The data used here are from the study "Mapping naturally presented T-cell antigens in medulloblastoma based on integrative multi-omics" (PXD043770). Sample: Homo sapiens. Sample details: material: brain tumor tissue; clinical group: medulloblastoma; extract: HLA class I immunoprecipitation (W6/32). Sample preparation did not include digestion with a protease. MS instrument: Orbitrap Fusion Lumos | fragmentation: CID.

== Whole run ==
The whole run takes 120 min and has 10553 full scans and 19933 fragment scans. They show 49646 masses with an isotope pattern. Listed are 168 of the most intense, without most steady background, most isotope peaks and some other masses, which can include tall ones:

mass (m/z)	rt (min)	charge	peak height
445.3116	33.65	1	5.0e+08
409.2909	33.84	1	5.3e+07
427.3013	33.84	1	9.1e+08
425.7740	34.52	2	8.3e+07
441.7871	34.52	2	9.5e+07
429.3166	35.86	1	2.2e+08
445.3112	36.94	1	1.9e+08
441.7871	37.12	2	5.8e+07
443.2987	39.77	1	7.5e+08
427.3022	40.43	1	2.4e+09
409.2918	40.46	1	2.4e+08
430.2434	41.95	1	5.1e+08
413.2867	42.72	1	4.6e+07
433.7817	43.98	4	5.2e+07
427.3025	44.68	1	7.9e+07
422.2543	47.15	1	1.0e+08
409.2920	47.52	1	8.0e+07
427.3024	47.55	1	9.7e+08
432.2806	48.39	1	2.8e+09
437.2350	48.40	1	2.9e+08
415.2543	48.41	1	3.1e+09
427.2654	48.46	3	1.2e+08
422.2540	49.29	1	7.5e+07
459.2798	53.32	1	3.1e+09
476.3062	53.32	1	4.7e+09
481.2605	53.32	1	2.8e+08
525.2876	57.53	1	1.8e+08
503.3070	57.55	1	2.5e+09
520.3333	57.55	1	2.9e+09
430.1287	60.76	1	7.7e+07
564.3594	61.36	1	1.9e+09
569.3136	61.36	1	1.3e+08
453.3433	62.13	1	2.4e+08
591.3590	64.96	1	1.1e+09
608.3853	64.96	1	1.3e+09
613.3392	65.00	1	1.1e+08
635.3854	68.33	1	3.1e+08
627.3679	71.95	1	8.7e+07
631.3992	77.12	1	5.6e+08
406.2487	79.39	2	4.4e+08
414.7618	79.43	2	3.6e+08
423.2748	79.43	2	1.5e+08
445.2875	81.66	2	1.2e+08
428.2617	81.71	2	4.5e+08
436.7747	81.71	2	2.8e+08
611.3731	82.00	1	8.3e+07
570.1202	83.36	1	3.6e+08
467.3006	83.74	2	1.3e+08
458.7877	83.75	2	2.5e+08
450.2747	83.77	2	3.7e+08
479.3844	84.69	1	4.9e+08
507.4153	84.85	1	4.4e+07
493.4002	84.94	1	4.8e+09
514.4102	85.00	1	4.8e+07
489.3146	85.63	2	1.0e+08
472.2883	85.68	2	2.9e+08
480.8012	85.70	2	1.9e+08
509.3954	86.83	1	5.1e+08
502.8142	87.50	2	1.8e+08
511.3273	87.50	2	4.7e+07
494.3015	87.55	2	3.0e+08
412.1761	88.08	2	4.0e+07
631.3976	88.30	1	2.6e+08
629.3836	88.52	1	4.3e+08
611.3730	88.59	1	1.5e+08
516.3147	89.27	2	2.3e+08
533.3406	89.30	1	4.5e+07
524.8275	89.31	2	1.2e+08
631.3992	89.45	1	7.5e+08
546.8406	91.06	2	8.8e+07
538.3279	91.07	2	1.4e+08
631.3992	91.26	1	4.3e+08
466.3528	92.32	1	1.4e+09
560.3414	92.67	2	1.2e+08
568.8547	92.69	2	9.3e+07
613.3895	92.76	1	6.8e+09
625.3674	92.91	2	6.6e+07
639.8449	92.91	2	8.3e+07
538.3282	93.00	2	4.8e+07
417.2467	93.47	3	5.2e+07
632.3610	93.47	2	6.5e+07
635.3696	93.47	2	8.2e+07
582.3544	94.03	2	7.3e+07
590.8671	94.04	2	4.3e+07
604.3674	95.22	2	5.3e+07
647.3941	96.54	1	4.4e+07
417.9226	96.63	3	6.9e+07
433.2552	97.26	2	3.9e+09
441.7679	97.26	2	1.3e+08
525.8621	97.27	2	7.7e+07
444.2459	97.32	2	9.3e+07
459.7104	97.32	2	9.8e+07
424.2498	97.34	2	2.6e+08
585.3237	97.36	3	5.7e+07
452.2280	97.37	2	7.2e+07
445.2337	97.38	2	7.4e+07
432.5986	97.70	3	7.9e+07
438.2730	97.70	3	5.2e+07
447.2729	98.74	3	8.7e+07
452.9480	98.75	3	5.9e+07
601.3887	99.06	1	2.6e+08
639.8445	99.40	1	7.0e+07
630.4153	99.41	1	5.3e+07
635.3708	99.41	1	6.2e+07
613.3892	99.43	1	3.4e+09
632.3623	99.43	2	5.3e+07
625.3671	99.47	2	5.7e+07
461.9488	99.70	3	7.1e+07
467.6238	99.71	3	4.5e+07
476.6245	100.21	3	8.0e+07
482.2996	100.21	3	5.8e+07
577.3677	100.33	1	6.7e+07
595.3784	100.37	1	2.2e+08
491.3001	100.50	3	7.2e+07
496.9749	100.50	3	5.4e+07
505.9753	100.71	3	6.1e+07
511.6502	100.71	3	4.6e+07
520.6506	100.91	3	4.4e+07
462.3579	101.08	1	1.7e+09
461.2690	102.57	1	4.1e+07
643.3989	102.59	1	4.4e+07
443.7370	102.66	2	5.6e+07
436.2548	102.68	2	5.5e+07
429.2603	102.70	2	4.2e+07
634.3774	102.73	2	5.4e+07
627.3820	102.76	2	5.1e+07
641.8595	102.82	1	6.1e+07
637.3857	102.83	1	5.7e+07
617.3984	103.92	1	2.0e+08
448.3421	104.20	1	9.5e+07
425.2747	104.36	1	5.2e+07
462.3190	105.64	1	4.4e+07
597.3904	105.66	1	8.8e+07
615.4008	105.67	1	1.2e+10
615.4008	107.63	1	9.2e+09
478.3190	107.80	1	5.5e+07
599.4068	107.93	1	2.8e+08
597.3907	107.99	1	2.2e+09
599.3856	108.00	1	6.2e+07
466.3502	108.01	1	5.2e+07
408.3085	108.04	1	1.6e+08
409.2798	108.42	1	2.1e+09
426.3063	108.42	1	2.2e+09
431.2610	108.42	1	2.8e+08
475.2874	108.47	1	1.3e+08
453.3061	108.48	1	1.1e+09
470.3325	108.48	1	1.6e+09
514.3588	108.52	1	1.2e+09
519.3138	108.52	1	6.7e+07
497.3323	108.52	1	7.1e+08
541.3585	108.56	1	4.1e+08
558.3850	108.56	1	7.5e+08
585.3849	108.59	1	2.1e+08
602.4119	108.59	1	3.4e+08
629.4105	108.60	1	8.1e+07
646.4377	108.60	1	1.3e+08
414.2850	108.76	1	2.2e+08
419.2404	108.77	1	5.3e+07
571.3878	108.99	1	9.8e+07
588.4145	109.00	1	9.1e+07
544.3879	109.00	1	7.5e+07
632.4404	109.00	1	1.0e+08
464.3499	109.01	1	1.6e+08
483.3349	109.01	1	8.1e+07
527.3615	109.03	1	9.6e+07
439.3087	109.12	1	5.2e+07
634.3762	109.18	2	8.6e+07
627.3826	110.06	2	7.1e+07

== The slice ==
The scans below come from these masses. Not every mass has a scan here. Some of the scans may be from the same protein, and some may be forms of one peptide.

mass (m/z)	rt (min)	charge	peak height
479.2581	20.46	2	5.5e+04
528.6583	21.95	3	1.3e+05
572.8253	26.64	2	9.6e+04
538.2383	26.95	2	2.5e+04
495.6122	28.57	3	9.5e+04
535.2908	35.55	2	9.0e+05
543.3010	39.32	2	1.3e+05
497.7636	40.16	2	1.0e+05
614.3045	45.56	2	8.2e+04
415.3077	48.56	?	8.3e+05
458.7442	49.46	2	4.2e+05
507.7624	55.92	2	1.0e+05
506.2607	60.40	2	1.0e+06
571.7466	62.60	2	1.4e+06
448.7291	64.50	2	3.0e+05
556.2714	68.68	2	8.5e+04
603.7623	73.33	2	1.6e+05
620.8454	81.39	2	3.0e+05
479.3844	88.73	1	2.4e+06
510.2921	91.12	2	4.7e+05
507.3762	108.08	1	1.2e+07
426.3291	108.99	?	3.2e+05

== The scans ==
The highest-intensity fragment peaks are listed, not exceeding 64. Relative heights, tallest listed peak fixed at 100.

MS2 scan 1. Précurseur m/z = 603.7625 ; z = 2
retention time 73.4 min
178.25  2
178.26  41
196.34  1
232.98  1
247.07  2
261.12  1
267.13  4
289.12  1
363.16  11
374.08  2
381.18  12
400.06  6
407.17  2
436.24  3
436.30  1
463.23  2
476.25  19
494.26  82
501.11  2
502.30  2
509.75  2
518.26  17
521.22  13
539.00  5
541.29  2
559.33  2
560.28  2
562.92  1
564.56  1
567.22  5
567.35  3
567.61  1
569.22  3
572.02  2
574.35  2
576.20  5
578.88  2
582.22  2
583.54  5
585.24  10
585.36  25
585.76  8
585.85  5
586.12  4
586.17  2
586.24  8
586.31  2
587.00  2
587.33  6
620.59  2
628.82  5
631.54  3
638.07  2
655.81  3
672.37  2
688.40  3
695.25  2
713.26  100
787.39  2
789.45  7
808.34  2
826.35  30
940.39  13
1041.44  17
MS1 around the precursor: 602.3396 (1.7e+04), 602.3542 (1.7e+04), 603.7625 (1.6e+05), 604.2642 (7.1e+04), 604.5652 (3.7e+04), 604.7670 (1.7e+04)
What each peak is:
y2 +TF: 267.13
y3 +N: 381.18
y4 +I: 494.26
b7: 713.26
b8 +I: 826.35
b9 +N: 940.39
b10 +T: 1041.44
b10(2+): 521.22
y3-H2O: 363.16
y4-H2O: 476.25
b7-H2O: 695.25
b8-H2O: 808.34
Putative peptide: NVSDGCHINTF
Probability correct: 0.90
Not ruled out: nothing close
Source protein: Ret finger protein-like 4A-like protein 1 (RFPL4AL1, F8VTS6)

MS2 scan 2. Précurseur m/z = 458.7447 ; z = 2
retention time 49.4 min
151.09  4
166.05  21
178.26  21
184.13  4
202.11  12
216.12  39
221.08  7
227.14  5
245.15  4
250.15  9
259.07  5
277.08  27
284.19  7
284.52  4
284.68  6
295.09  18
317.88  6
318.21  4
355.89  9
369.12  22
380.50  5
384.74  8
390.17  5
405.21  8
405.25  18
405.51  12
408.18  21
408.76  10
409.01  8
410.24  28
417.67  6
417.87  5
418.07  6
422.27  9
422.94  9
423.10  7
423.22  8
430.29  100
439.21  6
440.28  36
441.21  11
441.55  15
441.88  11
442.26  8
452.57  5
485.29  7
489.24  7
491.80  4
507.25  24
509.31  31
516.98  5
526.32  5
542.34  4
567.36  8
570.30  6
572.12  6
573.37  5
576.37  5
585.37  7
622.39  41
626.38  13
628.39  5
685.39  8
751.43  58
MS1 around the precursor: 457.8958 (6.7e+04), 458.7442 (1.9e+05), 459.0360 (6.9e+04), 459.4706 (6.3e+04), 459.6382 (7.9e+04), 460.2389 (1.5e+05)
What each peak is:
y1 +M(+15.99): 166.05
y2 +E: 295.09
y3 +L: 408.18
y4 +V: 507.25
b5: 410.24
b6 +V: 509.31
b7 +L: 622.39
b8 +E: 751.43
y2-H2O: 277.08
y3-H2O: 390.17
y4-H2O: 489.24
Putative peptide: IPAGAVLEM(+15.99)
Probability correct: 0.99
Not ruled out: nothing close
Source protein: Thromboxane-A synthase (TBXAS1, P24557)

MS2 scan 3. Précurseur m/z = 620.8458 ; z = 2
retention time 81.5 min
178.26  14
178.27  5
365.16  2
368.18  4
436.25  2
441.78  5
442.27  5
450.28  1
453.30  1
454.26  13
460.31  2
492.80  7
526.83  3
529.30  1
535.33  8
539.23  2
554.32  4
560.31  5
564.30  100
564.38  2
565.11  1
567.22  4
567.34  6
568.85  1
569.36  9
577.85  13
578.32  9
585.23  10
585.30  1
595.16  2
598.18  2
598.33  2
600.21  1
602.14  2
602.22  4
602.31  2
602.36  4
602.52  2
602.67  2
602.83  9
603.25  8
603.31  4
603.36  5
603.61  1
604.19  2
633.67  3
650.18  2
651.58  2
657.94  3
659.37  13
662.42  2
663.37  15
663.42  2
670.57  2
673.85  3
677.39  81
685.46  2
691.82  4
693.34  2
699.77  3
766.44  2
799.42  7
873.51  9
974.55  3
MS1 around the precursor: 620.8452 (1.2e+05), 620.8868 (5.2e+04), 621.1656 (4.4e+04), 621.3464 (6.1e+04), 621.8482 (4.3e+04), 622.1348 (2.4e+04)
What each peak is:
y3 +TTF: 368.18
y5 +PV: 564.30
y6 +V: 663.37
b5: 578.32
b6 +V: 677.39
b8 +PV: 873.51
b9 +T: 974.55
b5-H2O: 560.31
b6-H2O: 659.37
Putative peptide: TLVTYVPVTTF
Probability correct: 0.90
Not ruled out: nothing close
Source protein: Large ribosomal subunit protein eL31 (RPL31, P62899)

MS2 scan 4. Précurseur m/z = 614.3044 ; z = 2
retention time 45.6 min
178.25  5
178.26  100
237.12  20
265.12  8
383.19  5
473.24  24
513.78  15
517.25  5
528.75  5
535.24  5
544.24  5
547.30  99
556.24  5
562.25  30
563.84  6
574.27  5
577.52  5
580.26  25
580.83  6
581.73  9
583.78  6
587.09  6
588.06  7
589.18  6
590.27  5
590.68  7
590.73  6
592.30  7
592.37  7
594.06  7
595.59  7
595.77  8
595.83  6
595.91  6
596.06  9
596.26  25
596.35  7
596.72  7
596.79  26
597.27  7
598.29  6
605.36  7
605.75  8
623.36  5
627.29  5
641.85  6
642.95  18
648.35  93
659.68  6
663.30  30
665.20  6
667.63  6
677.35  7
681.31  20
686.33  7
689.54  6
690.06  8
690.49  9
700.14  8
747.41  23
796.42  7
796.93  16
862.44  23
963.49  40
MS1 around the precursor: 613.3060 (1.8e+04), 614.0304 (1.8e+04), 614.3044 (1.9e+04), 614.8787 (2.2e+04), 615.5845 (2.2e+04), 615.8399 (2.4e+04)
What each peak is:
y4: 547.30
y5 +T: 648.35
y6 +V: 747.41
y7 +D: 862.44
y8 +T: 963.49
b2 +TY: 265.12
b5 +TDV: 580.26
b6 +T: 681.31
y8-H2O(2+): 473.24
b5-H2O: 562.25
b6-H2O: 663.30
a2: 237.12
Putative peptide: TYTDVTPRQF
Probability correct: 0.99
Not ruled out: nothing close
Source protein: StAR-related lipid transfer protein 7, mitochondrial (STARD7, Q9NQZ5)

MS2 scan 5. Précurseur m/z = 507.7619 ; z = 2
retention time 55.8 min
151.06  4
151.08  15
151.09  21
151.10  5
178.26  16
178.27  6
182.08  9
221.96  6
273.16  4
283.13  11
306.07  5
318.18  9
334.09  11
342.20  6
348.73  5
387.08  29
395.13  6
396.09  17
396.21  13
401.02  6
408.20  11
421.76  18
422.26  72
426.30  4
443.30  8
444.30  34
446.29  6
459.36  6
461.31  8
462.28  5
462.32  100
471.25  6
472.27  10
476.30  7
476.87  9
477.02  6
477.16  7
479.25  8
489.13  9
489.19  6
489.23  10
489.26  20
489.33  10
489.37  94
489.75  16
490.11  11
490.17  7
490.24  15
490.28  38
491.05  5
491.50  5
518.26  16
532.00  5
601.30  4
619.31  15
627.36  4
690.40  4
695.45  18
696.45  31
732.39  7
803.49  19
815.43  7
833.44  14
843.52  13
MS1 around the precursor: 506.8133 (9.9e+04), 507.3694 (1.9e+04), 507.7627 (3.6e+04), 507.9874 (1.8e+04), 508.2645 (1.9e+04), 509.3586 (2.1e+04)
What each peak is:
y1 +Y: 182.08
y2 +T: 283.13
y3 +L: 396.21
b5: 518.26
b6 +T: 619.31
b7 +L: 732.39
b8 +T: 833.44
y4-H2O: 479.25
b6-H2O: 601.30
b8-H2O: 815.43
Putative peptide: VATM(+15.99)VTLTY
Probability correct: 0.65
Not ruled out: SLSMLSITY 0.10; SSMLISLTY 0.10
Source protein: Tetraspanin-32 (TSPAN32, Q96QS1), if the peptide is right

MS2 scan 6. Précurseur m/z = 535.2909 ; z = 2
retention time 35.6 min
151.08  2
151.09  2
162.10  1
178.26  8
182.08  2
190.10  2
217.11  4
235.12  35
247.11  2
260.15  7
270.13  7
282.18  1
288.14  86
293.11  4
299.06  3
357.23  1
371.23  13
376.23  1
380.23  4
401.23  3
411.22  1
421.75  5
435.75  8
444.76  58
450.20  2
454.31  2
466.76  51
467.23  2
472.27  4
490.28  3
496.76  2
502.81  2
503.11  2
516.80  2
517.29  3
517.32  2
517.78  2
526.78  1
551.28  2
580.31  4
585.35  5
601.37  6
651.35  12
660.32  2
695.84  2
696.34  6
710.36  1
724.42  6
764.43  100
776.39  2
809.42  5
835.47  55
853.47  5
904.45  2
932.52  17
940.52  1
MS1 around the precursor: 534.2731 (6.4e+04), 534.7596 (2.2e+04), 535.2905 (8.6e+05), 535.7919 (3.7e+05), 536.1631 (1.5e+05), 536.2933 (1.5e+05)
What each peak is:
y1 +Y: 182.08
y3 +RE: 467.23
y4 +L: 580.31
y5 +A: 651.35
y6 +I: 764.43
y7 +A: 835.47
y8 +P: 932.52
y8(2+): 466.76
b2 +HP: 235.12
b5 +AIA: 490.28
b7(2+) +LR: 380.23
b8(2+) +E: 444.76
y2-H2O: 293.11
y3-NH3: 450.20
b2-H2O: 217.11
b3-H2O: 288.14
b4-H2O: 401.23
b5-H2O: 472.27
b6-H2O: 585.35
b7-H2O(2+): 371.23
b8-H2O(2+): 435.75
precursor-NH3(2+): 526.78
int(PAI): 282.18
int(IALR): 454.31
Putative peptide: HPAIALREY
Probability correct: 0.99
Not ruled out: nothing close
Source protein: RNA-binding protein RO60 (RO60, P10155)

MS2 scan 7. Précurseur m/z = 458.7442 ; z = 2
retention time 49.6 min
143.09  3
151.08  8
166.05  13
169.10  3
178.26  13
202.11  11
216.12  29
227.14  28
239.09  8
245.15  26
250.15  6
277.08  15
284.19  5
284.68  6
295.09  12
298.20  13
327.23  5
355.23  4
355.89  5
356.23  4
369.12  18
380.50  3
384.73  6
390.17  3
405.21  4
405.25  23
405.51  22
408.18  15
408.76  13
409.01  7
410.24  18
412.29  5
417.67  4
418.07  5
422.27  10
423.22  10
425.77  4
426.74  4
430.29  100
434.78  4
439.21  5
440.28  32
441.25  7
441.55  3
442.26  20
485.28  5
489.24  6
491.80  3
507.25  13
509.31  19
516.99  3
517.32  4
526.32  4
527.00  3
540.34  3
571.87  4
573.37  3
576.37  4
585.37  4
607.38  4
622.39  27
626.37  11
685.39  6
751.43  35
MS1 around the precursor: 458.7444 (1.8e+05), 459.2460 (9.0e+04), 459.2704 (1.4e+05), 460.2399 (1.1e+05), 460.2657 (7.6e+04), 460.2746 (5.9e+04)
Same precursor as scan 2 and at about the same time. Recurring here: that scan's b5, b6, b7, b8, y1, y2, y3 and y4.
What each peak is:
y1 +M(+15.99): 166.05
y2 +E: 295.09
y3 +L: 408.18
y4 +V: 507.25
b5: 410.24
b6 +V: 509.31
b7 +L: 622.39
b8 +E: 751.43
y2-H2O: 277.08
y3-H2O: 390.17
y4-H2O: 489.24
precursor-CH4SO(2+): 426.74
Putative peptide: IPAGAVLEM(+15.99)
Probability correct: 0.99
Not ruled out: nothing close
Source protein: Thromboxane-A synthase (TBXAS1, P24557)

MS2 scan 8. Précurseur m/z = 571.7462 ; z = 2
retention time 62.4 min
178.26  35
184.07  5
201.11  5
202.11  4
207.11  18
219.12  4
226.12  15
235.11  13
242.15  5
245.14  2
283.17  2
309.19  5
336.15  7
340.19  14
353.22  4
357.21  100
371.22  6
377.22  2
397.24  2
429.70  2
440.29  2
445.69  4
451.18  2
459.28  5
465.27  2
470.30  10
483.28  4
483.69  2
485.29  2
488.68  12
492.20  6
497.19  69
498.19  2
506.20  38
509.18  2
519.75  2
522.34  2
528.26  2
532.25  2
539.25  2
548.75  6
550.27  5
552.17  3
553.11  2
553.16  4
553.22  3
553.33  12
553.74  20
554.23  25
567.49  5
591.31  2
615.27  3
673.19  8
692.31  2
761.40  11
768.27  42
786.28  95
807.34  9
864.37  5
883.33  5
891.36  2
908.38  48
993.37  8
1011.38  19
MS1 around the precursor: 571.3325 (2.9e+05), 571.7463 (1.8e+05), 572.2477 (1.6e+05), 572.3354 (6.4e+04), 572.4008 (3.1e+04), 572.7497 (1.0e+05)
What each peak is:
y3 +TCL: 336.15
b2 +FS: 235.11
b4 +QE: 492.20
b6 +EW: 807.34
b7 +T: 908.38
b8 +C: 1011.38
b7-NH3: 891.36
b8-H2O: 993.37
a2: 207.11
Putative peptide: FSQEEWTCL
Probability correct: 0.98
Not ruled out: nothing close
Source protein: Zinc finger protein 347 (ZNF347, Q96SE7) (or a close relative)

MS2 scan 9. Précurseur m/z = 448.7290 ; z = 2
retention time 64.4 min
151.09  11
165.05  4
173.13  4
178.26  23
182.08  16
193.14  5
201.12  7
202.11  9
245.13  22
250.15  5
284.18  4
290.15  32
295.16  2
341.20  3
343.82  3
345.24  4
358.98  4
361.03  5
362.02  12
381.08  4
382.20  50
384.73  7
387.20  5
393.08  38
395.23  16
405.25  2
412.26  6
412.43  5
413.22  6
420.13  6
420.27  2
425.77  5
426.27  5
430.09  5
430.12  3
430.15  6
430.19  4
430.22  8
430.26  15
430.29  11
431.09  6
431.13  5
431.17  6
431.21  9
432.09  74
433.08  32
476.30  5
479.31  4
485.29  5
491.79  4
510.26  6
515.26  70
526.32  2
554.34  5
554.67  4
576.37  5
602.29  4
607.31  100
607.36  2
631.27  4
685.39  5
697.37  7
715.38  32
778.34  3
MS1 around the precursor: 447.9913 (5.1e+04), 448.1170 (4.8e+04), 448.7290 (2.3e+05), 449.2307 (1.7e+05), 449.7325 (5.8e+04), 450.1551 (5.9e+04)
What each peak is:
y1 +Y: 182.08
y2 +L: 295.16
y3 +S: 382.20
y5 +GA: 510.26
y6 +P: 607.31
b3 +AAF: 290.15
b4 +P: 387.20
b6 +GA: 515.26
b7 +S: 602.29
b8 +L: 715.38
b8-H2O: 697.37
int(SL-CO): 173.13
int(SL): 201.12
int(FP): 245.13
Putative peptide: AAFPGASLY
Probability correct: 0.99
Not ruled out: nothing close
Source protein: DAZ-associated protein 2 (DAZAP2, Q15038)

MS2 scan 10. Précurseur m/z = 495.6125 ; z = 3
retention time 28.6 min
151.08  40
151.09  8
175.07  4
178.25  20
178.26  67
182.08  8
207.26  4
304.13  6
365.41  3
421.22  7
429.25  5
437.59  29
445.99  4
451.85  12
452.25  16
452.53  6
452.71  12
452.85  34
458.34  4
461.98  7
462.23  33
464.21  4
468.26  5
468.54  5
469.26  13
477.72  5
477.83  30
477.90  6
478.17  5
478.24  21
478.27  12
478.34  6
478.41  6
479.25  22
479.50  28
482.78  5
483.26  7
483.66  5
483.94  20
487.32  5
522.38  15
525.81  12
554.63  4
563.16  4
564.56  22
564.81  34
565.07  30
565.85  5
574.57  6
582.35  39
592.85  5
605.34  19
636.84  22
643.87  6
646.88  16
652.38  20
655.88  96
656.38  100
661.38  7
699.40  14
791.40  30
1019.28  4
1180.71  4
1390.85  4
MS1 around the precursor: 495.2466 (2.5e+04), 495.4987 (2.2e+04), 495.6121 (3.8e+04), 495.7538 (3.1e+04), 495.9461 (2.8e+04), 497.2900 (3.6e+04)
What each peak is:
y1 +Y: 182.08
y7(2+): 469.26
y8(2+) +I: 525.81
y9(2+) +L: 582.35
y10(2+) +F: 655.88
y10(3+): 437.59
y11(2+) +S: 699.40
b2 +SS: 175.07
b11(2+): 652.38
y10-H2O(2+): 646.88
b3-H2O: 304.13
b10-H2O(2+): 592.85
y10(2+) isotope: 656.38
Putative peptide: SSFLIKRNKQTY
Probability correct: 0.99
Not ruled out: nothing close
Source protein: Large ribosomal subunit protein eL28 (RPL28, P46779)

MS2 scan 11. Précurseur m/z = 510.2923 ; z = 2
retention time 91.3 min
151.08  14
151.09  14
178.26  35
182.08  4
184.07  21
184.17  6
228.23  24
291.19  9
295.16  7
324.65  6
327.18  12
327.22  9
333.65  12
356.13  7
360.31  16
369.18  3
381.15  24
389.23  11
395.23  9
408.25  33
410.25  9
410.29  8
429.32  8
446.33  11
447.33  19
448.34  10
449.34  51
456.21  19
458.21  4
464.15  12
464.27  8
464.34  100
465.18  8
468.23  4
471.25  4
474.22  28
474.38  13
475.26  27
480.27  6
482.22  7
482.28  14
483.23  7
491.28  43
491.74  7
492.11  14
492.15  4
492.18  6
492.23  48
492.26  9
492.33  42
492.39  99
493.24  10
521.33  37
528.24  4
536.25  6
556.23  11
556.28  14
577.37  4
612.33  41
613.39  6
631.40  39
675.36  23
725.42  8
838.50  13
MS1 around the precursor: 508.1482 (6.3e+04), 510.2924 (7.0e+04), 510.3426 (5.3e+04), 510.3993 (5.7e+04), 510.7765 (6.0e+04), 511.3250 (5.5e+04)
What each peak is:
y1 +Y: 182.08
y2 +I: 295.16
y3 +I: 408.25
y4 +I: 521.33
b6: 612.33
b7 +I: 725.42
b8 +I: 838.50
b5-NH3: 482.22
Putative peptide: VVDGQIIIY
Probability correct: 0.75
Not ruled out: LQAADILLY 0.10
Source protein: Pregnancy-specific beta-1-glycoprotein 11 (PSG11, Q9UQ72) (or a close relative), if the peptide is right

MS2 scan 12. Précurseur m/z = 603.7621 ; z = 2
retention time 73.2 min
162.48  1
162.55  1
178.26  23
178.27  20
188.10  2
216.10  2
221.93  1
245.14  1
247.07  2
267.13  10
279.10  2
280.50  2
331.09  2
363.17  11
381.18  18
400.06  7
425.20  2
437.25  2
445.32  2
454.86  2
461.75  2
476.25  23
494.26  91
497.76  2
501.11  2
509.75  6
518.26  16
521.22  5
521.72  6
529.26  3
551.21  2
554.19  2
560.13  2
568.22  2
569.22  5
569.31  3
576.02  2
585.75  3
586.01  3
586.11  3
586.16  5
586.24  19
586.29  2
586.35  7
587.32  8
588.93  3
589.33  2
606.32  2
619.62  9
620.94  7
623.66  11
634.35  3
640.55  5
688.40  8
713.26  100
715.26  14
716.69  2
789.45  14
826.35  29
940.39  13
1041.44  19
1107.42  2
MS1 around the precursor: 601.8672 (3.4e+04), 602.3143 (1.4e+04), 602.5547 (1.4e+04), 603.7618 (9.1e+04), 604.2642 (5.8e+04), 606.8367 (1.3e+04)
The same precursor as scan 1 and at about the same time. Shared peaks include scan 1's b7, b8, b9, b10, b10(2+), y2, y3 and y4.
What each peak is:
y2 +TF: 267.13
y3 +N: 381.18
y4 +I: 494.26
b7: 713.26
b8 +I: 826.35
b9 +N: 940.39
b10 +T: 1041.44
b10(2+): 521.22
y3-H2O: 363.17
y4-H2O: 476.25
int(NT-CO): 188.10
int(NT): 216.10
b10(2+) isotope: 521.72
Putative peptide: NVSDGCHINTF
Probability correct: 0.65
Not ruled out: nothing close
Source protein: Ret finger protein-like 4A-like protein 1 (RFPL4AL1, F8VTS6), if the peptide is right

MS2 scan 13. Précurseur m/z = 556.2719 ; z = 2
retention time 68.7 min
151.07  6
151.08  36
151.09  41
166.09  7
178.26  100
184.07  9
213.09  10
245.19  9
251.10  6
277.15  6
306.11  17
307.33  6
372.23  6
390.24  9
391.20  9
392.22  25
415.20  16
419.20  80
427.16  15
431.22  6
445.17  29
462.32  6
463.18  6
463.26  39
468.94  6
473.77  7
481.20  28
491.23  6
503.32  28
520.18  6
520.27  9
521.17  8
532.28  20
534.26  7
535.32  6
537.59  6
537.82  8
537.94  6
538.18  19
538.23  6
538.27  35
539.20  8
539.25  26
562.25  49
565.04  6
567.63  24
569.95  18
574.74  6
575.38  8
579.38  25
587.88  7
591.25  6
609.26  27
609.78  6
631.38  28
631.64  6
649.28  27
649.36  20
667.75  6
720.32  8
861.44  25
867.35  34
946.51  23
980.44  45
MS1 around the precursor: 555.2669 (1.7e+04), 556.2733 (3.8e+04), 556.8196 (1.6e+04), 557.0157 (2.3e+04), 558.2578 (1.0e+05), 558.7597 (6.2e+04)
What each peak is:
y2 +IL: 245.19
y3 +M(+15.99): 392.22
y4 +A: 463.26
y6 +VS: 649.36
y8 +PD: 861.44
b2 +SY: 251.10
b4 +PD: 463.18
b5 +V: 562.25
b6 +S: 649.28
b7 +A: 720.32
b8 +M(+15.99): 867.35
b9 +I: 980.44
y5-H2O: 532.28
b4-H2O: 445.17
a5: 534.26
int(SAM(+15.99)): 306.11
int(SAM(+15.99)I): 419.20
Putative peptide: SYPDVSAM(+15.99)IL
Probability correct: 0.99
Not ruled out: nothing close
Source protein: Phosphatidylserine lipase ABHD16A (ABHD16A, O95870)

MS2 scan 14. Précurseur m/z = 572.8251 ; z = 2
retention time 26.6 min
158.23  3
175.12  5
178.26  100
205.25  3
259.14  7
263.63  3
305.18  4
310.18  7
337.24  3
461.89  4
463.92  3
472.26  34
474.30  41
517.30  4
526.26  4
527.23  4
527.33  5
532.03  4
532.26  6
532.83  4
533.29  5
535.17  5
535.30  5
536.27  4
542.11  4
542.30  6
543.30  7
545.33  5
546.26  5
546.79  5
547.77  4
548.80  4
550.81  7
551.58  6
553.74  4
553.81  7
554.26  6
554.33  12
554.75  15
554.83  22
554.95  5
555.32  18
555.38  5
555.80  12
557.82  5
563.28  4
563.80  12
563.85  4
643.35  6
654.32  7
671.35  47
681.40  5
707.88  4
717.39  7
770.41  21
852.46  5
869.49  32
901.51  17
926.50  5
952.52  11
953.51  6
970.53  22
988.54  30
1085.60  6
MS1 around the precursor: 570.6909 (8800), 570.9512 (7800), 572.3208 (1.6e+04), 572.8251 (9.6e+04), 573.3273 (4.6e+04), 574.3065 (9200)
What each peak is:
y1 +R: 175.12
y4 +VVT: 474.30
y6 +NE: 717.39
y8 +AI: 901.51
y9 +S: 988.54
b5: 542.30
b6 +E: 671.35
b7 +V: 770.41
b8 +V: 869.49
b9 +T: 970.53
y2-NH3: 259.14
b6-NH3: 654.32
b8-NH3: 852.46
b9-H2O: 952.52
b9-NH3: 953.51
a6: 643.35
Putative peptide: RSAINEVVTR
Probability correct: 0.99
Not ruled out: nothing close
Source protein: Large ribosomal subunit protein eL31 (RPL31, P62899)

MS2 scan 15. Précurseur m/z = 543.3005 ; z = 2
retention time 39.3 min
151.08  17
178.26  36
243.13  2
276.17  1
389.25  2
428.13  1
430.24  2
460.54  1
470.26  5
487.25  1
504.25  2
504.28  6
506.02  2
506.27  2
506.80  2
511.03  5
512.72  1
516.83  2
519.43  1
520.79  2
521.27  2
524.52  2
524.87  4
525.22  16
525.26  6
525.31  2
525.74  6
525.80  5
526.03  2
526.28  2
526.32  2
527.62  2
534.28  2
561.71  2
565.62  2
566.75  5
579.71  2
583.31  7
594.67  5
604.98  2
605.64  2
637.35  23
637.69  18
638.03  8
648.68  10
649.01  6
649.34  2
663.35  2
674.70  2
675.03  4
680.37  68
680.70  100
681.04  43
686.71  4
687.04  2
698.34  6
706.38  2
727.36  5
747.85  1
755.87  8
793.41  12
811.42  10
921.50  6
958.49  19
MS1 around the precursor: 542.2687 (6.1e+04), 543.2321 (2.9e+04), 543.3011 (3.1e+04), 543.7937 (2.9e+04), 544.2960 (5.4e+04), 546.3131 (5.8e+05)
What each peak is:
b2 +KF: 276.17
b3 +I: 389.25
b4 +D: 504.28
b6 +TT: 706.38
b7 +S: 793.41
b8 +K: 921.50
b4-NH3: 487.25
Putative peptide: KFIDTTSKF-(-0.98)
Probability correct: 0.90
Not ruled out: nothing close
Source protein: Large ribosomal subunit protein uL3 (RPL3, P39023) (or a close relative)

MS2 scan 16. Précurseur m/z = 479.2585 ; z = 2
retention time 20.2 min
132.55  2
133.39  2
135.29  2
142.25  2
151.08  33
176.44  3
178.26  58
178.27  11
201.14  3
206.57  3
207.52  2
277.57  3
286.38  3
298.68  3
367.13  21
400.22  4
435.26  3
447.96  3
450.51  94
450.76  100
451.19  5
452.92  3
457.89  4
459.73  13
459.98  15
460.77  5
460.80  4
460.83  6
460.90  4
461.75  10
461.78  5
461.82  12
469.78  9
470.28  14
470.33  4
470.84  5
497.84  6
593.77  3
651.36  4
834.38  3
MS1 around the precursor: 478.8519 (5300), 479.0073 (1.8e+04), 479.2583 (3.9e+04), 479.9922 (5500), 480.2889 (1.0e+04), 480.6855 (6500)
What each peak is: none made
Putative peptide: no confident match

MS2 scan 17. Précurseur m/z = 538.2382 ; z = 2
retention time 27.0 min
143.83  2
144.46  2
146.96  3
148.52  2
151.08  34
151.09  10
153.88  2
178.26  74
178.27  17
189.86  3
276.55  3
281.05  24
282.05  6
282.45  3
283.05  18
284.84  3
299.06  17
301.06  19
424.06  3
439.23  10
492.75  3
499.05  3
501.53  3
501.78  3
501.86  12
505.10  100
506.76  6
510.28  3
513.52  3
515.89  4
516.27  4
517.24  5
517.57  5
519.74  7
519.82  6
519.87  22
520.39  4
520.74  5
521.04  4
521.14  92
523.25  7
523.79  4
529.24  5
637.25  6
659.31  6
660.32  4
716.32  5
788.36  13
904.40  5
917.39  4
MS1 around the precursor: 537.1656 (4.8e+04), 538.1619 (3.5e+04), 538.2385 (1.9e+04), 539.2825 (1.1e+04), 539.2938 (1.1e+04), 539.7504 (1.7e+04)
What each peak is:
y3 +RTY: 439.23
y5 +GY: 659.31
y6 +E: 788.36
y7 +E: 917.39
b6: 637.25
precursor-H2O(2+): 529.24
Putative peptide: SAEEGYRTY
Probability correct: 0.90
Not ruled out: nothing close
Source protein: 1-aminocyclopropane-1-carboxylate synthase-like protein 1 (ACCS, Q96QU6)

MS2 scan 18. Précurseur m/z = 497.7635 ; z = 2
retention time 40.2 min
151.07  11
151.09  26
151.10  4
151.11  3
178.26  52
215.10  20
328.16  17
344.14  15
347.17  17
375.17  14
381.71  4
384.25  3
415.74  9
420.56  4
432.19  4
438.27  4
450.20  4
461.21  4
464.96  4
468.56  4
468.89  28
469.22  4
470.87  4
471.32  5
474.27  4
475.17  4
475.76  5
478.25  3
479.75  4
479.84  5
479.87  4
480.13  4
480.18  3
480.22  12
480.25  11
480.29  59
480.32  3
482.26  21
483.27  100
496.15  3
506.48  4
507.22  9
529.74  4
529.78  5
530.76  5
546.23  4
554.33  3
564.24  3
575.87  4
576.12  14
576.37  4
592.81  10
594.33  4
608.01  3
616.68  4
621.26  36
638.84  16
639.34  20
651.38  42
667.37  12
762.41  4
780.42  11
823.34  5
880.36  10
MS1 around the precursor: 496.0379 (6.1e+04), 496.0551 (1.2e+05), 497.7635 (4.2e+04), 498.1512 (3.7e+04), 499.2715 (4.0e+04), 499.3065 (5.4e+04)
What each peak is:
y3 +HAT: 328.16
y5 +LI: 554.33
y6 +P: 651.38
y7 +E: 780.42
b2 +VD: 215.10
b3 +E: 344.14
b6 +PLI: 667.37
y7-H2O: 762.41
y7-H2O(2+): 381.71
Putative peptide: VDEPLIHAT
Probability correct: 0.99
Not ruled out: nothing close
Source protein: Kinectin (KTN1, Q86UP2)

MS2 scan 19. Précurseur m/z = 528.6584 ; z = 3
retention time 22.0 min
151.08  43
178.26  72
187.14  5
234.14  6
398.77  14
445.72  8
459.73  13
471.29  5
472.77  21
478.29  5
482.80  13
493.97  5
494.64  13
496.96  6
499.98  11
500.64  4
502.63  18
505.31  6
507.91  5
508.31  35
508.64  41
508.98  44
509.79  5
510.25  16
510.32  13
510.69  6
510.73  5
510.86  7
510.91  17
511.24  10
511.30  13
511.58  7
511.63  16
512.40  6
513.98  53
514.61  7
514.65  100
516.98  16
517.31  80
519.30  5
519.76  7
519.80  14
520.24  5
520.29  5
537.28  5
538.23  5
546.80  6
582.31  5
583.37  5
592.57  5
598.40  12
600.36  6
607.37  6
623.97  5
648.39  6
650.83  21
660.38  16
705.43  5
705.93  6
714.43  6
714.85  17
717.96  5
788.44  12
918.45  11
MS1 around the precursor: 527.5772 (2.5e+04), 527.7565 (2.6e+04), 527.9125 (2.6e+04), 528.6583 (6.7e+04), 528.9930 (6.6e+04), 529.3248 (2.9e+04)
What each peak is:
y5: 660.38
y6 +Q: 788.44
y7(2+) +R: 472.77
y9(2+) +LR: 607.37
b6(2+): 398.77
b11(2+): 705.43
b10-NH3(2+): 648.39
a2: 187.14
b11(2+) isotope: 705.93
Putative peptide: TLRLRRQPKYPR
Probability correct: 0.90
Not ruled out: nothing close
Source protein: Large ribosomal subunit protein uL23 (RPL23A, P62750)

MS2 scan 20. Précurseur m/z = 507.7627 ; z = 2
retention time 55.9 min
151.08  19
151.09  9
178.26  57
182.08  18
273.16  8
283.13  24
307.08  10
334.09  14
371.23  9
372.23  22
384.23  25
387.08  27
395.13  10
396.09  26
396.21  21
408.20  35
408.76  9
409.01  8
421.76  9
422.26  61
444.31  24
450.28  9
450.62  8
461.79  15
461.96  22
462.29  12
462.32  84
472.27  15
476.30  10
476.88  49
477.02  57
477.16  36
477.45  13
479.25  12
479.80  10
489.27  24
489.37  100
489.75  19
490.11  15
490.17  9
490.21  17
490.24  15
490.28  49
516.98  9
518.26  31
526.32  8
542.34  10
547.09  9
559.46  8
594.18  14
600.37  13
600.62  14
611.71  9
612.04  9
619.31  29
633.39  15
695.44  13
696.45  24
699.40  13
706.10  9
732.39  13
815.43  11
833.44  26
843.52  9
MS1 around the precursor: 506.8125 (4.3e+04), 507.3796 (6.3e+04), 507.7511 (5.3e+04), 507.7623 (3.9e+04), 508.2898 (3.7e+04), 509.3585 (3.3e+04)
What each peak is:
y1 +Y: 182.08
y2 +T: 283.13
y3 +L: 396.21
b5: 518.26
b6 +T: 619.31
b7 +L: 732.39
b8 +T: 833.44
y4-H2O: 479.25
b8-H2O: 815.43
Putative peptide: VATM(+15.99)VTLTY
Probability correct: 0.65
Not ruled out: SLSMLSITY 0.15; SSMLISLTY 0.10
Source protein: Tetraspanin-32 (TSPAN32, Q96QS1), if the peptide is right

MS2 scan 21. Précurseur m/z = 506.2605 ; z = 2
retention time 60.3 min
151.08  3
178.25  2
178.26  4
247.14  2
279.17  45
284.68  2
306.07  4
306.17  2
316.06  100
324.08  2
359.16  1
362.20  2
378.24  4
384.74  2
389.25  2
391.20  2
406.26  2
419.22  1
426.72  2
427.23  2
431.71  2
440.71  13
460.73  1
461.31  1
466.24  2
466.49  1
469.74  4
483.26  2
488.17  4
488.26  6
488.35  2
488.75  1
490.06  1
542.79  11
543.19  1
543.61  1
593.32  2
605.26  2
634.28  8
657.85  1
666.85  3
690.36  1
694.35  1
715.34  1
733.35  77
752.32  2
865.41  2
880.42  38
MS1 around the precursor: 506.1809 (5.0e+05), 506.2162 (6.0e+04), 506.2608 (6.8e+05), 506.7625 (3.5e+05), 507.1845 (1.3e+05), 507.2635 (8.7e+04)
What each peak is:
y2 +FL: 279.17
y3 +V: 378.24
b3 +KFD: 391.20
b6 +DGA: 634.28
b7 +V: 733.35
b8 +F: 880.42
b8(2+): 440.71
y8-H2O: 865.41
b7-H2O: 715.34
b8-H2O(2+): 431.71
int(VF): 247.14
Putative peptide: KFDDGAVFL
Probability correct: 0.99
Not ruled out: nothing close
Source protein: Protein phosphatase 1 regulatory subunit 12A (PPP1R12A, O14974)

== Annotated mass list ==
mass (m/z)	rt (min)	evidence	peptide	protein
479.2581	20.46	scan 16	unlabelled	-
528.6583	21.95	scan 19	TLRLRRQPKYPR	RPL23A
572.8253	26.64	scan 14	RSAINEVVTR	RPL31
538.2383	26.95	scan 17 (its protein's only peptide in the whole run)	SAEEGYRTY	ACCS (rests on one peptide)
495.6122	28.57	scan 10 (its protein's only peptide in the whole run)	SSFLIKRNKQTY	RPL28 (rests on one peptide)
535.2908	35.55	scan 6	HPAIALREY	RO60
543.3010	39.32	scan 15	KFIDTTSKF-(-0.98)	RPL3 (or a close relative)
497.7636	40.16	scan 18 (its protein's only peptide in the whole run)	VDEPLIHAT	KTN1 (rests on one peptide)
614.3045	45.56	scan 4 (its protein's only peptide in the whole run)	TYTDVTPRQF	STARD7 (rests on one peptide)
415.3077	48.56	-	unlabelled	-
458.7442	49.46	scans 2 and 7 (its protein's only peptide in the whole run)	IPAGAVLEM(+15.99)	TBXAS1 (rests on one peptide)
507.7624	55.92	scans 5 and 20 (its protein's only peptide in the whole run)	VATM(+15.99)VTLTY (uncertain)	TSPAN32, if the peptide is right (rests on one peptide)
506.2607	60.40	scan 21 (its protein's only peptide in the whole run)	KFDDGAVFL	PPP1R12A (rests on one peptide)
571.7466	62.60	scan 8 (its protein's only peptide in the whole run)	FSQEEWTCL	ZNF347 (or a close relative) (rests on one peptide)
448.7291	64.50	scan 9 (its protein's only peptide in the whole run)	AAFPGASLY	DAZAP2 (rests on one peptide)
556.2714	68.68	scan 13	SYPDVSAM(+15.99)IL	ABHD16A
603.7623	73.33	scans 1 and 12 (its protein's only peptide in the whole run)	NVSDGCHINTF	RFPL4AL1 (rests on one peptide)
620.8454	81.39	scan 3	TLVTYVPVTTF	RPL31
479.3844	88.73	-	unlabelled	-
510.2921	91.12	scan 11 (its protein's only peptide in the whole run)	VVDGQIIIY (uncertain)	PSG11 (or a close relative), if the peptide is right (rests on one peptide)
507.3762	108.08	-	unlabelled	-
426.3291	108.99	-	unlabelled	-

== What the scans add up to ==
- Scans 3 and 14: 2 peptides of Large ribosomal subunit protein eL31 (RPL31, P62899). These scans cover residues 14-23 and 104-114 of its 125 residues.